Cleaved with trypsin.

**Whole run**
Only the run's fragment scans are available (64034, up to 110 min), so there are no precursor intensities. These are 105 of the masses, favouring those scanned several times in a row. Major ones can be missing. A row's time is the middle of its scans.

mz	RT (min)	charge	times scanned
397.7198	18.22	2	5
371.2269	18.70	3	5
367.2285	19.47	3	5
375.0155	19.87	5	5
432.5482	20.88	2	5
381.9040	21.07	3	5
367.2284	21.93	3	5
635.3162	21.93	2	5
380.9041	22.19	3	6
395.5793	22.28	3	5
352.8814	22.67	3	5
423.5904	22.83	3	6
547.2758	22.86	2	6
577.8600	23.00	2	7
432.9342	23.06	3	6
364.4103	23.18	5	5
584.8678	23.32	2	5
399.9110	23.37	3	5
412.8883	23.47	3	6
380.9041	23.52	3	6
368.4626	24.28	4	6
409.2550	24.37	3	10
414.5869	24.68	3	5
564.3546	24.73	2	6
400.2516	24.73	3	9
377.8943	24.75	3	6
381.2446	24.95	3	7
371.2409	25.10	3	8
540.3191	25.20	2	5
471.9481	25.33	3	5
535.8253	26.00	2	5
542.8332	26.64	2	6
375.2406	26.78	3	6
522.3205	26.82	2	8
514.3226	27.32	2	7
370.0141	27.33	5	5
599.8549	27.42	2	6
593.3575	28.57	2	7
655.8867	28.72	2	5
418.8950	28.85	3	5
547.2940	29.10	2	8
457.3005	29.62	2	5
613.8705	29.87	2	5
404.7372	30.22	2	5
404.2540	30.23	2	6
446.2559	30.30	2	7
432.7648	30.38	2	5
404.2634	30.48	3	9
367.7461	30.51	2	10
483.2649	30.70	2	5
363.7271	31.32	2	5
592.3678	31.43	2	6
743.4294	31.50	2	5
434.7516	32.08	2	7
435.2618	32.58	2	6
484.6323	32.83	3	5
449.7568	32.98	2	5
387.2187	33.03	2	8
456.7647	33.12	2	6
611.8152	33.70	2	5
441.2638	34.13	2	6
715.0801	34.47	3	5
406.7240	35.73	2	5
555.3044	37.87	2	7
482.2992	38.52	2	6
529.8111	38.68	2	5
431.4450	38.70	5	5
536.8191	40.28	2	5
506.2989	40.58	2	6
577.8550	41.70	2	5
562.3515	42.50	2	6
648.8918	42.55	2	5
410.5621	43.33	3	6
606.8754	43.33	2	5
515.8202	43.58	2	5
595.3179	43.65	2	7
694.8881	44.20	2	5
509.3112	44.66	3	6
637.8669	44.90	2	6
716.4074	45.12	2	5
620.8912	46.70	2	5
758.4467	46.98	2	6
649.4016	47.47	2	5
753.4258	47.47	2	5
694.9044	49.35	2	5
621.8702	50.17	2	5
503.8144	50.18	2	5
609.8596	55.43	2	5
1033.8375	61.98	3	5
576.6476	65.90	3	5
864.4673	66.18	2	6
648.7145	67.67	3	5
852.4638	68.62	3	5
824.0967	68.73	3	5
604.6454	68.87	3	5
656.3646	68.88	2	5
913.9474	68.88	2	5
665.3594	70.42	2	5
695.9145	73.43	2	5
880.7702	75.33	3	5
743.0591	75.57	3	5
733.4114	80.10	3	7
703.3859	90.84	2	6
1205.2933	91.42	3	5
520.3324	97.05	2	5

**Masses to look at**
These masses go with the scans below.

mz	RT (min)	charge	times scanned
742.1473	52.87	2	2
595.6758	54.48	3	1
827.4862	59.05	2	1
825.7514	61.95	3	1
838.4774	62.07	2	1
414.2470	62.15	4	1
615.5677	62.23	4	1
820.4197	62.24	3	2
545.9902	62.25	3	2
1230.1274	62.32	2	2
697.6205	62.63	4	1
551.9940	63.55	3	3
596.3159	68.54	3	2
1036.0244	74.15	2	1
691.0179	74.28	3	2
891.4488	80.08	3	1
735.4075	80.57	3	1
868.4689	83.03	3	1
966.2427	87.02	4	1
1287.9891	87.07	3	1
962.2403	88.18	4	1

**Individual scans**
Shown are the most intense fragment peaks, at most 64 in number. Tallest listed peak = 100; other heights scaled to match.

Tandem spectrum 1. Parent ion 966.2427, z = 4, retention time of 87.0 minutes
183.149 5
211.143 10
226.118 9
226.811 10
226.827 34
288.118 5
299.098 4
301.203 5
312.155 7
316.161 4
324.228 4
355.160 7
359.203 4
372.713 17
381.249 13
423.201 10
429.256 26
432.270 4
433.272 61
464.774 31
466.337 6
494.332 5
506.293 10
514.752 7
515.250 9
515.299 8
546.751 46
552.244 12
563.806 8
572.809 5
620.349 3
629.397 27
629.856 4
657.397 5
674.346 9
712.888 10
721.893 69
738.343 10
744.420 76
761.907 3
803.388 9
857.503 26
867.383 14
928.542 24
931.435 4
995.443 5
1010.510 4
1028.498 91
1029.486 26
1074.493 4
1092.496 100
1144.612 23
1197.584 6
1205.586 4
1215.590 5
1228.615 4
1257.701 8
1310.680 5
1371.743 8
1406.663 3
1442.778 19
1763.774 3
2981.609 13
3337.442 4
Putative peptide: (+304.21)-QPVDIATDLNAPILGLYGGQDNSIPQESVETM(+15.99)R (confidence 0.99)
Annotation: y9 (1092.496), y9-CH4SO (1028.498), b4 (744.420), b1 (433.272), y9²⁺ (546.751), b3 (629.397), b5 (857.503), b6 (928.542), b8 (1144.612), b11 (1442.778), y7 (867.383), internal PILG (381.249), y4 (552.244), y6 (738.343), y3 (423.201), internal PI (211.143), y6-CH4SO (674.346), y7-CH4SO (803.388), internal PQ (226.118), b10 (1371.743), b9 (1257.701), y9-CH4SO²⁺ (514.752), internal PQE (355.160), internal PVD (312.155), internal PI-CO (183.149), internal PILGLY (657.397), internal ATD (288.118), internal PILGL (494.332), y8 (995.443), y11-CH4SO (1228.615), y3-CH4SO (359.203), y10 (1205.586), y9-H2O (1074.493), internal PIL (324.228), y12 (1406.663), y16 (1763.774)

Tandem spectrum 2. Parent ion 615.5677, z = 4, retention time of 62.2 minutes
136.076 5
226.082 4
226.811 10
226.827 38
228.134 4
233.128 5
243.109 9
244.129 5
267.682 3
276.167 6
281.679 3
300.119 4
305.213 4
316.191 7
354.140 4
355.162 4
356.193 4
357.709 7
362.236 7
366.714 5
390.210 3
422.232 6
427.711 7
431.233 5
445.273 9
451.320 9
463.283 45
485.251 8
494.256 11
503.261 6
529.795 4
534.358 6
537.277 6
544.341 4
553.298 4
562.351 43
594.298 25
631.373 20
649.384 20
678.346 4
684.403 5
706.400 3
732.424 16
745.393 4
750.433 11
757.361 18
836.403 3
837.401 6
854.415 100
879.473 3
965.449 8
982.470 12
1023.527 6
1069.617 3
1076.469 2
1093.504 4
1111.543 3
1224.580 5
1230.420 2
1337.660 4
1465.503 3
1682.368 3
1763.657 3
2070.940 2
Putative peptide: (+304.21)-GTVSTESGVLNQQPYGFNTR (confidence 0.99)
Annotation: y7 (854.415), b2 (463.283), b3 (562.351), y5 (594.298), b4-H2O (631.373), b4 (649.384), y6 (757.361), b5-H2O (732.424), y8 (982.470), b5 (750.433), internal NQ (243.109), b2-H2O (445.273), y8-NH3 (965.449), b1 (362.236), y7²⁺ (427.711), a3 (534.358), b8 (1023.527), y4 (537.277), y2 (276.167), internal SGV (244.129), Y immonium (136.076), y10 (1224.580), intact tag (305.213), b3-H2O (544.341), y9-NH3 (1093.504), internal LN (228.134), internal LNQ (356.193), y11 (1337.660), y7-H2O (836.403), y3 (390.210), b6 (879.473)

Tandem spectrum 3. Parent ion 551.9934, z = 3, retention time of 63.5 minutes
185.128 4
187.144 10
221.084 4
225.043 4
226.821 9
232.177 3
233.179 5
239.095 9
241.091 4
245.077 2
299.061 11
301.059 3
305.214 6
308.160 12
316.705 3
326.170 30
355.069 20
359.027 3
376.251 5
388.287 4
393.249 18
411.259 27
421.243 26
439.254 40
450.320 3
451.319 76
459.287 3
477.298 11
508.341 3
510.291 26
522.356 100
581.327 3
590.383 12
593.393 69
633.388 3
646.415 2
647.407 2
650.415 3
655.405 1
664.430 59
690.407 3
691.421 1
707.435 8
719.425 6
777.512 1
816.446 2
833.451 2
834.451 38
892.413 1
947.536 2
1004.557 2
Putative peptide: (+304.21)-ATLEDLGQAK(+304.21) (confidence 0.99)
Annotation: y2 (522.356), y1 (451.319), b5 (834.451), b3 (590.383), b2 (477.298), y4 (707.435), intact tag (305.214), b4 (719.425), b1 (376.251), y4-NH3 (690.407), y3 (650.415), b2-H2O (459.287), y3-NH3 (633.388), b7 (1004.557), b6 (947.536), b5-H2O (816.446)

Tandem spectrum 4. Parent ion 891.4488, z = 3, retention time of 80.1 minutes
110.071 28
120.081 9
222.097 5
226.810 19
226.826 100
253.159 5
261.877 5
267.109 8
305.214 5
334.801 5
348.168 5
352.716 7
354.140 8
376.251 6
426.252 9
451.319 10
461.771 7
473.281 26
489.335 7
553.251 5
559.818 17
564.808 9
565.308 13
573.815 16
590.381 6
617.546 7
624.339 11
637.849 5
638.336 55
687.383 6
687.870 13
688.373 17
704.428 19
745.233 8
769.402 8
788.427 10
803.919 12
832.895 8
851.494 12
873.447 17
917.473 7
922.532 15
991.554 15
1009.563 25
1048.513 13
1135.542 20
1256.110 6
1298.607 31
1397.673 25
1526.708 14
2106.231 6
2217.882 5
Putative peptide: (+304.21)-AITNFASHEVYSMETVDNIAR (confidence 0.99)
Annotation: b9²⁺ (638.336), y11 (1298.607), H immonium (110.071), y4 (473.281), y12 (1397.673), b7 (1009.563), y10 (1135.542), b4 (704.428), b10²⁺ iso1 (688.373), b8²⁺ (573.815), b6 (922.532), b7-H2O (991.554), y13 (1526.708), y9 (1048.513), b10²⁺ (687.870), b5 (851.494), b12-H2O²⁺ (803.919), y7 (788.427), F immonium (120.081), b8-H2O²⁺ (564.808), internal SHE (354.140), b11²⁺ (769.402), internal HE (267.109), y8 (917.473), b2 (489.335), b1 (376.251), y6 (687.383), b3 (590.381), intact tag (305.214)

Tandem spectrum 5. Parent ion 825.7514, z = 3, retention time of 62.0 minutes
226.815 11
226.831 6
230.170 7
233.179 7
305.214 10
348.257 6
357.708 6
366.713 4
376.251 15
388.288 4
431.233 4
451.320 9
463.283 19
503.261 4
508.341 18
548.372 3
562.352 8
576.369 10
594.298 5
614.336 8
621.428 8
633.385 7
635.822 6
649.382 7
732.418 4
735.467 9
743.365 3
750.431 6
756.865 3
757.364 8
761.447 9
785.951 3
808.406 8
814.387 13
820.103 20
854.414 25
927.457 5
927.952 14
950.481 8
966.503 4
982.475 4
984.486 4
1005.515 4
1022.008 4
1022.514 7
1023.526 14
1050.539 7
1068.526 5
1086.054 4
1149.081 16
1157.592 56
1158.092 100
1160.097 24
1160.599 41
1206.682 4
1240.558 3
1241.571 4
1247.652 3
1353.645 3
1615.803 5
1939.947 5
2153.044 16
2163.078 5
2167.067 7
Putative peptide: no peptide assigned

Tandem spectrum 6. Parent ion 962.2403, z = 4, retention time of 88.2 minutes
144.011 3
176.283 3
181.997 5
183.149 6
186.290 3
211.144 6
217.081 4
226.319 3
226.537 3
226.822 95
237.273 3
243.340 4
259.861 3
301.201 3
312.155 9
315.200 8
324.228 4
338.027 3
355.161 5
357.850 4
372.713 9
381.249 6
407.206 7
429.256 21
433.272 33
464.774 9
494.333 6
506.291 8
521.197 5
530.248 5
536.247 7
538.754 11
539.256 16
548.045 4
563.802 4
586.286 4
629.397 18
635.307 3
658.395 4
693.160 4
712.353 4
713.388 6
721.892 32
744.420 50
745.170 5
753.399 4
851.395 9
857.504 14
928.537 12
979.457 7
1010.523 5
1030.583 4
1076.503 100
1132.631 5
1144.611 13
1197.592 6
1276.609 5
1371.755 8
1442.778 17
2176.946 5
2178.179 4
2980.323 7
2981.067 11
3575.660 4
Compared with scan 1, the neutral mass is about 16.01 Da lighter. The peaks in common include that scan's b1, b3, b4, b5, b6, b8, b10 and b11. Shifted by that mass, divided by the ion's charge: scan 1's y4 to 536.247, y9 to 1076.503, y9²⁺ to 538.754.
Putative peptide: (+304.21)-QPVDIATDLNAPILGLYGGQDNSIPQESVETMR (confidence 0.90)
Annotation: y9 (1076.503), b4 (744.420), b1 (433.272), b3 (629.397), b11 (1442.778), b5 (857.504), b8 (1144.611), b6 (928.537), y9²⁺ (538.754), internal PVD (312.155), y7 (851.395), b10 (1371.755), y8 (979.457), y4 (536.247), y3 (407.206), internal PI-CO (183.149), internal PILG (381.249), internal PILGL (494.333), internal PI (211.144), internal PQE (355.161), y9-NH3²⁺ (530.248), y11 (1276.609), internal PIL (324.228), y10-H2O²⁺ (586.286), internal TD (217.081), y5 (635.307)

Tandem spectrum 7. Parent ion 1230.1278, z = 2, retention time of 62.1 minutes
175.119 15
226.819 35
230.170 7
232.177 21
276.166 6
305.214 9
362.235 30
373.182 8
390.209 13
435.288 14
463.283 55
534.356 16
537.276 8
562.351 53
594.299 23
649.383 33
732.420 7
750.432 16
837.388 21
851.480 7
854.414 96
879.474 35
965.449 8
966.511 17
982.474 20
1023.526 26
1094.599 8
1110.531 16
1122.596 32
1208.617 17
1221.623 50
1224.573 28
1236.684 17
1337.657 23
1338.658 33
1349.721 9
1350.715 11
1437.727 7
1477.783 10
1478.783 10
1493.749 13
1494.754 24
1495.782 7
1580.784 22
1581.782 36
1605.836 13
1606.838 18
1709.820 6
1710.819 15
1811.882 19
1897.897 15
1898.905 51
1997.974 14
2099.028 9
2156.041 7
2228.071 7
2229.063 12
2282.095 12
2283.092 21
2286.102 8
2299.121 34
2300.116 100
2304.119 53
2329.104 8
Same neutral mass as scan 2, in a different charge state and at about the same time. Recurring here: that scan's y2, y3, y4, y5, y7, y8, y10 and y11.
Putative peptide: (+304.21)-GTVSTESGVLNQQPYGFNTR (confidence 0.99)
Annotation: y7 (854.414), b2 (463.283), b3 (562.351), precursor-NH3²⁺ (1221.623), y14 iso1 (1581.782), b6 (879.474), b4 (649.383), y11 iso1 (1338.658), b9 (1122.596), b1 (362.235), y10 (1224.573), b8 (1023.526), y5 (594.299), y11 (1337.657), y14 (1580.784), y7-NH3 (837.388), y8 (982.474), b13 iso1 (1606.838), b7 (966.511), b5 (750.432), a3 (534.356), y9 (1110.531), y1 (175.119), y17 (1897.897), a2 (435.288), b13 (1605.836), y13 (1493.749), y3 (390.209), b11 iso1 (1350.715), b12 iso1 (1478.783), b12 (1477.783), b11 (1349.721), intact tag (305.214), y8-NH3 (965.449), a9 (1094.599), y3-NH3 (373.182), y4 (537.276), b5-H2O (732.420), a6 (851.480), y2 (276.166), y15 (1709.820)

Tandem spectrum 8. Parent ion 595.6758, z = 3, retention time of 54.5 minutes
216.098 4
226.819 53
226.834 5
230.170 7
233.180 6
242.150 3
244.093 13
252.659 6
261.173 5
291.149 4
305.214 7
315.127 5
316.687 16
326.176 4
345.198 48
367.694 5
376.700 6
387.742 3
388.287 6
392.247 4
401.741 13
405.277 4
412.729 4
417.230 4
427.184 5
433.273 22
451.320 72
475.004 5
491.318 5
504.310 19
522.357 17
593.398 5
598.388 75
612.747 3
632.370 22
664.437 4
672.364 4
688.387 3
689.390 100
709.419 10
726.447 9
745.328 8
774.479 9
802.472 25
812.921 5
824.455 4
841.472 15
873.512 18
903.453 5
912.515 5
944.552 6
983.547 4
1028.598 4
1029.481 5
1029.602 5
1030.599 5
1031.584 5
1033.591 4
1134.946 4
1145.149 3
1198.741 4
Putative peptide: (+304.21)-QAQGLAAN(+0.98)QFK(+304.21) (confidence 0.95)
Annotation: b4 (689.390), y2 (598.388), y1 (451.320), b5 (802.472), b1 (433.273), b3 (632.370), b2 (504.310), b6 (873.512), y4 (841.472), internal N(+0.98)Q (244.093), y3-NH3 (709.419), a5 (774.479), y3 (726.447), intact tag (305.214), b7 (944.552), internal AN(+0.98)Q (315.127), y5 (912.515), y4-NH3²⁺ (412.729), b4-NH3 (672.364), a1 (405.277), y4-NH3 (824.455), y6 (983.547), internal N(+0.98)Q-CO (216.098), internal GLA (242.150)

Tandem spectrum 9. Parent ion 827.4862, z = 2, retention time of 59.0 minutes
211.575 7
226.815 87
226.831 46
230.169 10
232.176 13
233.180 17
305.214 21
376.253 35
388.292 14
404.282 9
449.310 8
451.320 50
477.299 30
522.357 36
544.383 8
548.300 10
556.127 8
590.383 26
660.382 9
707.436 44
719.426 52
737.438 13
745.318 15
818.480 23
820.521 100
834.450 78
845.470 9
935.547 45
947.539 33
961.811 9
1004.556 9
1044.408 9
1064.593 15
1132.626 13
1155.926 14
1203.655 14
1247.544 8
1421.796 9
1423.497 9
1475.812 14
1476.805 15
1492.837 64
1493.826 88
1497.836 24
Same neutral mass as scan 3, at another charge, but 4 min earlier. The peaks in common include scan 3's b3, b4, b5, b6, b7, y1, y2 and y4.
Putative peptide: (+304.21)-ATLEDLGQAK(+304.21) (confidence 0.99)
Annotation: y5 (820.521), b5 (834.450), b4 (719.426), y1 (451.320), y6 (935.547), y4 (707.436), y2 (522.357), b1 (376.253), b6 (947.539), b2 (477.299), b3 (590.383), precursor-H2O²⁺ (818.480), intact tag (305.214), y7 (1064.593), b9 (1203.655), b8 (1132.626), b7 (1004.556)

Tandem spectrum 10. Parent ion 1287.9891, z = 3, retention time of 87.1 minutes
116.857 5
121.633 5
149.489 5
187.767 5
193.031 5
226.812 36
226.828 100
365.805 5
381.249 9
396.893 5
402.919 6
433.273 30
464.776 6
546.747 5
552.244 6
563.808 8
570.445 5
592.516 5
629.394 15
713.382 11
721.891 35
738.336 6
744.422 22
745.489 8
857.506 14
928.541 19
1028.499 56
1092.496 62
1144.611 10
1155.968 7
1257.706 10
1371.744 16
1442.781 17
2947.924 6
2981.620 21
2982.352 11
The same neutral mass as scan 1, at another charge and at about the same time. Recurring here: scan 1's b6, b8, b9, b10, b11, y4, y9 and y9²⁺.
Putative peptide: (+304.21)-QPVDIATDLNAPILGLYGGQDNSIPQESVETM(+15.99)R (confidence 0.90)
Annotation: y9 (1092.496), y9-CH4SO (1028.499), b1 (433.273), b4 (744.422), b6 (928.541), b11 (1442.781), b10 (1371.744), b3 (629.394), b5 (857.506), b8 (1144.611), b9 (1257.706), internal PILG (381.249), y4 (552.244), y9²⁺ (546.747)

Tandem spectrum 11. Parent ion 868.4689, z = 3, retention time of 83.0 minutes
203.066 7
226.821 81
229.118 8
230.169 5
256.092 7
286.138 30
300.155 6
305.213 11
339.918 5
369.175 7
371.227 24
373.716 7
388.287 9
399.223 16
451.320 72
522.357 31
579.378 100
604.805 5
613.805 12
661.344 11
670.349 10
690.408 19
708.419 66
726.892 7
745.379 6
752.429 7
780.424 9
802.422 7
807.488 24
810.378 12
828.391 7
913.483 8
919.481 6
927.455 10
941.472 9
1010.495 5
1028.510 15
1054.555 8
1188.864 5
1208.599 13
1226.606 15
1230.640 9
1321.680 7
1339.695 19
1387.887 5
Putative peptide: LGDLPGNLM(+15.99)TPTILADSAVEGAK(+304.21) (confidence 0.95)
Annotation: y3 (579.378), y1 (451.320), y4 (708.419), y2 (522.357), b3 (286.138), y5 (807.488), a4 (371.227), b13 (1339.695), y4-H2O (690.408), b4 (399.223), b10 (1028.510), b12 (1226.606), b12-H2O (1208.599), intact tag (305.213), b9 (927.455), b8 (780.424), y18²⁺ (1054.555), internal DL (229.118), a8 (752.429), b13-H2O (1321.680), internal DS (203.066), internal TPT (300.155), b10-H2O (1010.495)

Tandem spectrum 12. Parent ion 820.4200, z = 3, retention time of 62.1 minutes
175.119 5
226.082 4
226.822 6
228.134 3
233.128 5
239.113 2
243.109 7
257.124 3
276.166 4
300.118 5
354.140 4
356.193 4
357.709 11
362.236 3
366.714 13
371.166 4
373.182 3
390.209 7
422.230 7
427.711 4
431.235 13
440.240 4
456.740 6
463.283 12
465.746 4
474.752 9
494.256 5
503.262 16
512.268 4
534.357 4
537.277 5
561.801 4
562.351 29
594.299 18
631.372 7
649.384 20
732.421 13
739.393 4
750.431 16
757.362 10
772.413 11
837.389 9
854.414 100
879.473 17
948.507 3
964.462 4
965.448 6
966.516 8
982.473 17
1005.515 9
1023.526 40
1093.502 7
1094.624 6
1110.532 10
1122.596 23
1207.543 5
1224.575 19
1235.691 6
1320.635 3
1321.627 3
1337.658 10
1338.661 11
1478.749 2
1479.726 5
Same neutral mass as scan 7, at another charge and at about the same time. The peaks in common include scan 7's y3, y4, y5, y7, y8, y9, y10 and y11.
Putative peptide: (+304.21)-GTVSTESGVLNQQPYGFNTR (confidence 0.99)
Annotation: y7 (854.414), b8 (1023.526), b3 (562.351), b9 (1122.596), b4 (649.384), y10 (1224.575), y5 (594.299), b6 (879.473), y8 (982.473), b5 (750.431), b5-H2O (732.421), b2 (463.283), y11 iso1 (1338.661), y11 (1337.658), y9 (1110.532), y6 (757.362), b8-H2O (1005.515), y7-NH3 (837.389), y3 (390.209), b4-H2O (631.372), internal NQ (243.109), y9-NH3 (1093.502), y8-NH3 (965.448), y4 (537.277), y1 (175.119), y10-NH3 (1207.543), y7²⁺ (427.711), internal NQQ (371.166), a3 (534.357), y2 (276.166), internal LNQ (356.193), y8-H2O (964.462), y3-NH3 (373.182), b1 (362.236), internal LN (228.134), y11-NH3 iso1 (1321.627), y11-NH3 (1320.635), internal QQ (257.124)

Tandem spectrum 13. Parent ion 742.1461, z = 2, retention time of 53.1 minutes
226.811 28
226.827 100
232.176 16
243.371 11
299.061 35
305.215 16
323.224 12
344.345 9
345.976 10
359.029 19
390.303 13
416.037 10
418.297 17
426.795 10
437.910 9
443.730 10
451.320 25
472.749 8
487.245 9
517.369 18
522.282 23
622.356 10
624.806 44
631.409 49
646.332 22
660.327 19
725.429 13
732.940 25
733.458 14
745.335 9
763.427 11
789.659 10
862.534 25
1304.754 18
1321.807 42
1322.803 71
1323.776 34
Putative peptide: unassigned

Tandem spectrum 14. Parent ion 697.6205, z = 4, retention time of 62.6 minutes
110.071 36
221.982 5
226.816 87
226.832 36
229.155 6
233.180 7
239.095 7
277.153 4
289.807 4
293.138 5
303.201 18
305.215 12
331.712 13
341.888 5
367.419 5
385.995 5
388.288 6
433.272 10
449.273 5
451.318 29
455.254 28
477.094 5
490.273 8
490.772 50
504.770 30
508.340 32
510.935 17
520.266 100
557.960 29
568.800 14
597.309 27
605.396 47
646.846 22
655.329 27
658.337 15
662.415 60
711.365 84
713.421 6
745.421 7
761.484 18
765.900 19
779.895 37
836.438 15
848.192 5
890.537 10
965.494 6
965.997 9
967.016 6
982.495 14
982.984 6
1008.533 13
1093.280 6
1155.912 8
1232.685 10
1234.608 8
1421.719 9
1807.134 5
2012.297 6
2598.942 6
Putative peptide: unassigned

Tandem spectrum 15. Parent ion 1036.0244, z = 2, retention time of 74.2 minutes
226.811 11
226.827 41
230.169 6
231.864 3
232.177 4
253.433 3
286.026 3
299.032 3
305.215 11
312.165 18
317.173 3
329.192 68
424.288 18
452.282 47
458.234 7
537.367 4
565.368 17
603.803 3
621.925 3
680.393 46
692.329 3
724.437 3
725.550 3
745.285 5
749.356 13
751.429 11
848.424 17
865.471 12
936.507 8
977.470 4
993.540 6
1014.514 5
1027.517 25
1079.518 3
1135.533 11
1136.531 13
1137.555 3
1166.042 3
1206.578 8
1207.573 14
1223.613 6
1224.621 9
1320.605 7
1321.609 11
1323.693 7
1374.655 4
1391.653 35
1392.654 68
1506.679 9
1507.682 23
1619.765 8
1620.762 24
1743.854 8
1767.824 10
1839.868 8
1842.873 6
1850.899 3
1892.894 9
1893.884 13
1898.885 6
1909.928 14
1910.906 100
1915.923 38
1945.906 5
Putative peptide: (+304.21)-FLDANAGTEVGSFEPGR (confidence 0.99)
Annotation: y3 (329.192), b1 (452.282), b3 (680.393), y14 (1391.653), precursor-NH3²⁺ (1027.517), y3-NH3 (312.165), a1 (424.288), y8 (848.424), b2 (565.368), y7 (749.356), y11 iso1 (1136.531), b5 (865.471), intact tag (305.215), b4 (751.429), y11 (1135.533), y13 iso1 (1321.609), y15 (1506.679), b9 iso1 (1224.621), b6 (936.507), y16 (1619.765), y12 (1206.578), y13 (1320.605), y4 (458.234), b7 (993.540), b9 (1223.613), y9 (977.470), a2 (537.367), y6 (692.329)

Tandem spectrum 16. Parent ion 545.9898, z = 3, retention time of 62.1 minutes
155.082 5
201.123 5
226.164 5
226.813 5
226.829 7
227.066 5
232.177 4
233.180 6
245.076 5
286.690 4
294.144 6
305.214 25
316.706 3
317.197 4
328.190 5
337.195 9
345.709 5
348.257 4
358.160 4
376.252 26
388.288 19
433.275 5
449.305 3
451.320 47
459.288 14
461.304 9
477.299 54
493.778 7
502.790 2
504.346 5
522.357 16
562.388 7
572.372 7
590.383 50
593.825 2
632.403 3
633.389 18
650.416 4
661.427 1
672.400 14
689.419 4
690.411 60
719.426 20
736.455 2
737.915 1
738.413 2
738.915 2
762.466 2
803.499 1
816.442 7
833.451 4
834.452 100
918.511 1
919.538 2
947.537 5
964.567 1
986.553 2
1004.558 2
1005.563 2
Putative peptide: unidentified

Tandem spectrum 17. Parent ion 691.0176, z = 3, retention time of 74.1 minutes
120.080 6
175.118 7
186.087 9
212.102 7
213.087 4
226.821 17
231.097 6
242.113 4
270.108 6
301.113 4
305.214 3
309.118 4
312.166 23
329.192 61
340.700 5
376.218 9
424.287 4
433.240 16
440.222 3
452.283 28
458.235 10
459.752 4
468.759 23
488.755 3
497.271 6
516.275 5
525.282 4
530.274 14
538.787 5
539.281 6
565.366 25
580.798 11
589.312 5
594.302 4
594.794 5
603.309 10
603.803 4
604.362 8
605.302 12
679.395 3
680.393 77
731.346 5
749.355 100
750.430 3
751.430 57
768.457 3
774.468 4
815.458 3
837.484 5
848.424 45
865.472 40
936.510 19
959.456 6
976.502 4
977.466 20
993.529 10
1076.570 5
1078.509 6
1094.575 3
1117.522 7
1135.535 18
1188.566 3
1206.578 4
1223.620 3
Same neutral mass as scan 15, in a different charge state and at about the same time. The peaks in common include that scan's b9, y3, y4, y7, y8, y9, y11 and y12.
Putative peptide: (+304.21)-FLDANAGTEVGSFEPGR (confidence 0.99)
Annotation: y7 (749.355), b3 (680.393), y3 (329.192), b4 (751.430), y8 (848.424), b5 (865.472), b1 (452.283), b2 (565.366), y3-NH3 (312.166), y9 (977.466), b6 (936.510), y11 (1135.535), y5 (605.302), b7 (993.529), y4 (458.235), internal AN (186.087), y11-H2O (1117.522), y1 (175.118), y10 (1078.509), F immonium (120.080), internal TE (231.097), y9-H2O (959.456), y7-H2O (731.346), b8-H2O (1076.570), internal DAN (301.113), b7-NH3 (976.502), y12 (1206.578), internal TE-H2O (213.087), a1 (424.287), y4-H2O (440.222), b9 (1223.620), y12-H2O (1188.566), b8 (1094.575), intact tag (305.214)

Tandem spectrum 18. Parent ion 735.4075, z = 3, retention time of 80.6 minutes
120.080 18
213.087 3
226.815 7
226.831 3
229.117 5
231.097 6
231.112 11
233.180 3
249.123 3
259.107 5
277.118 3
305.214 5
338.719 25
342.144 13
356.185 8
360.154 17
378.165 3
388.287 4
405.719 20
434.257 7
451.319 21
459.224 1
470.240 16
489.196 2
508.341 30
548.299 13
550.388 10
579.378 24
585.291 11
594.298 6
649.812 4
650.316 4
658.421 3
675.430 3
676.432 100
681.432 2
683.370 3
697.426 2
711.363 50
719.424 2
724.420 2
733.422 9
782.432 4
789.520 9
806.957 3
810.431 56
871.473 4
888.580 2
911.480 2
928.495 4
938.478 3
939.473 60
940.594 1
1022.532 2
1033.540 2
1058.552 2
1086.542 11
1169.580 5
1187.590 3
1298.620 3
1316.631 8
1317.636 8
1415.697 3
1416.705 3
Putative peptide: (+304.21)-ENYVEFTEVLPAGK(+304.21) (confidence 0.99)
Annotation: y4 (676.432), b5 (939.473), b4 (810.431), b3 (711.363), y2 (508.341), y4²⁺ (338.719), y3 (579.378), y1 (451.319), F immonium (120.080), internal EFT-H2O (360.154), b2 (548.299), b6 (1086.542), internal FT-H2O (231.112), y5 (789.520), b8 iso1 (1317.636), b8 (1316.631), b1 (434.257), internal TE (231.097), internal EF-H2O (259.107), b7-H2O (1169.580), intact tag (305.214), internal VE (229.117), a4 (782.432), a3 (683.370), y4-H2O (658.421), internal TE-H2O (213.087), b9 iso1 (1416.705), b8-H2O (1298.620), b9 (1415.697), b7 (1187.590), internal FT (249.123), internal EFT (378.165), internal EF (277.118), a6 (1058.552), a5 (911.480), y6 (888.580)

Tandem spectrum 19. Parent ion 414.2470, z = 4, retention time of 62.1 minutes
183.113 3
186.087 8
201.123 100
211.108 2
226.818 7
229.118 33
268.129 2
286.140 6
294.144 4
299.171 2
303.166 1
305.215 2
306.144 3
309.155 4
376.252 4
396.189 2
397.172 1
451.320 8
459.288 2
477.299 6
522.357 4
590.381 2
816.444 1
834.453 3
The same neutral mass as scan 3, in a different charge state. The peaks in common include that scan's b1, b2, b3, b5, y1 and y2.
Putative peptide: (+304.21)-ATLEDLGQAK(+304.21) (confidence 0.90)
Annotation: y1 (451.320), b2 (477.299), y2 (522.357), b1 (376.252), b5 (834.453), b3 (590.381), intact tag (305.215), b2-H2O (459.288), b5-H2O (816.444)

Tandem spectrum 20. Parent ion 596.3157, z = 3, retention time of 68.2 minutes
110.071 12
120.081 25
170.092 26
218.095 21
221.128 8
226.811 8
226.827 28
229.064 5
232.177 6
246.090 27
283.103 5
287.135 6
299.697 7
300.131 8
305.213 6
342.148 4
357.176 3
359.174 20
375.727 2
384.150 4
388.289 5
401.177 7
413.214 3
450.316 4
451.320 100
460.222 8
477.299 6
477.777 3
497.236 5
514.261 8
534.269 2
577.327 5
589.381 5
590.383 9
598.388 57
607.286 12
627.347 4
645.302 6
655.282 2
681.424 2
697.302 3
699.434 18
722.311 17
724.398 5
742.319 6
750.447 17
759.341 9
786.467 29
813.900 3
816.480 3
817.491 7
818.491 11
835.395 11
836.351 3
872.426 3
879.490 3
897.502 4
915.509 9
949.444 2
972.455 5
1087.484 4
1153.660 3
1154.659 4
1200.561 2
Putative peptide: NMLTGQNLESTFK(+304.21) (confidence 0.99)
Annotation: y1 (451.320), y2 (598.388), y4 (786.467), b2 (246.090), F immonium (120.081), a2 (218.095), b3 (359.174), y3 (699.434), b7 (759.341), y5 (915.509), b4 (460.222), internal GQN (300.131), internal TGQN (401.177), y2²⁺ (299.697), intact tag (305.213), internal TGQ (287.135), b7-NH3 (742.319), b6 (645.302), b2-NH3 (229.064), y5-H2O (897.502), b3-NH3 (342.148), internal NLE (357.176), internal GQNL (413.214), b8 (872.426), y3-H2O (681.424)

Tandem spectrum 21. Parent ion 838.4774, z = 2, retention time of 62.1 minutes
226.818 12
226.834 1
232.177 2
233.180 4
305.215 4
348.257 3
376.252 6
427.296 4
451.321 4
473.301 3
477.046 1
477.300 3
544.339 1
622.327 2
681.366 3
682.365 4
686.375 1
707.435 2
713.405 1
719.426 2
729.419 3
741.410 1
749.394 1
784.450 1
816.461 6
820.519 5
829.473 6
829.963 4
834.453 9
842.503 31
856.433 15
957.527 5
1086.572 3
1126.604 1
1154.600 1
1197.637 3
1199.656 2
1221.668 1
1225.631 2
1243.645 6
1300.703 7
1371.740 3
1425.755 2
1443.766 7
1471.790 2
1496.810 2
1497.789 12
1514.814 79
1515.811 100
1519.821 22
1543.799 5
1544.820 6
Against scan 19, the neutral mass is about 21.98 Da heavier. The peaks in common include that scan's b1, b2 and y1. Moved by the same mass: that scan's b5 to 856.433.
Putative peptide: (+304.21)-ATLEDLGQAK(+304.21) + a sodium ion in place of a proton (+21.982 Da) (site open) (confidence 0.90)
Annotation: b5 (856.433), y9 (1300.703), precursor-H2O²⁺ (829.473), b1 (376.252), y5 (820.519), y6 (957.527), precursor-NH3²⁺ (829.963), intact tag (305.215), y1 (451.321), a9 (1197.637), y7 (1086.572), a1 (348.257), b2 (477.300), y8 (1199.656), b4 (719.426), b9 (1225.631), y4 (707.435), b8 (1154.600), a8 (1126.604)

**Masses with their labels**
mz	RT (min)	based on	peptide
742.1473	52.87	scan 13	unassigned
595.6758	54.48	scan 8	(+304.21)-QAQGLAAN(+0.98)QFK(+304.21)
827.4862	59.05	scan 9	(+304.21)-ATLEDLGQAK(+304.21)
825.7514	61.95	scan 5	unassigned
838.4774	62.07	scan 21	(+304.21)-ATLEDLGQAK(+304.21) + a sodium ion in place of a proton (+21.982 Da) (site open)
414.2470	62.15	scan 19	(+304.21)-ATLEDLGQAK(+304.21)
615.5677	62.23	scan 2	(+304.21)-GTVSTESGVLNQQPYGFNTR
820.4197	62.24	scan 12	(+304.21)-GTVSTESGVLNQQPYGFNTR
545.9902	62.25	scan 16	unassigned
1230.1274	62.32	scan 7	(+304.21)-GTVSTESGVLNQQPYGFNTR
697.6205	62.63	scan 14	unassigned
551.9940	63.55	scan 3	(+304.21)-ATLEDLGQAK(+304.21)
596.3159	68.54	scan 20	NMLTGQNLESTFK(+304.21)
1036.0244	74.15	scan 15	(+304.21)-FLDANAGTEVGSFEPGR
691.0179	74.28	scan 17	(+304.21)-FLDANAGTEVGSFEPGR
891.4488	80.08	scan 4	(+304.21)-AITNFASHEVYSMETVDNIAR
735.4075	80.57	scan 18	(+304.21)-ENYVEFTEVLPAGK(+304.21)
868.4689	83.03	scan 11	LGDLPGNLM(+15.99)TPTILADSAVEGAK(+304.21)
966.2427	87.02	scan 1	(+304.21)-QPVDIATDLNAPILGLYGGQDNSIPQESVETM(+15.99)R
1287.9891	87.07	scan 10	(+304.21)-QPVDIATDLNAPILGLYGGQDNSIPQESVETM(+15.99)R
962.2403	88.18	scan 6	(+304.21)-QPVDIATDLNAPILGLYGGQDNSIPQESVETMR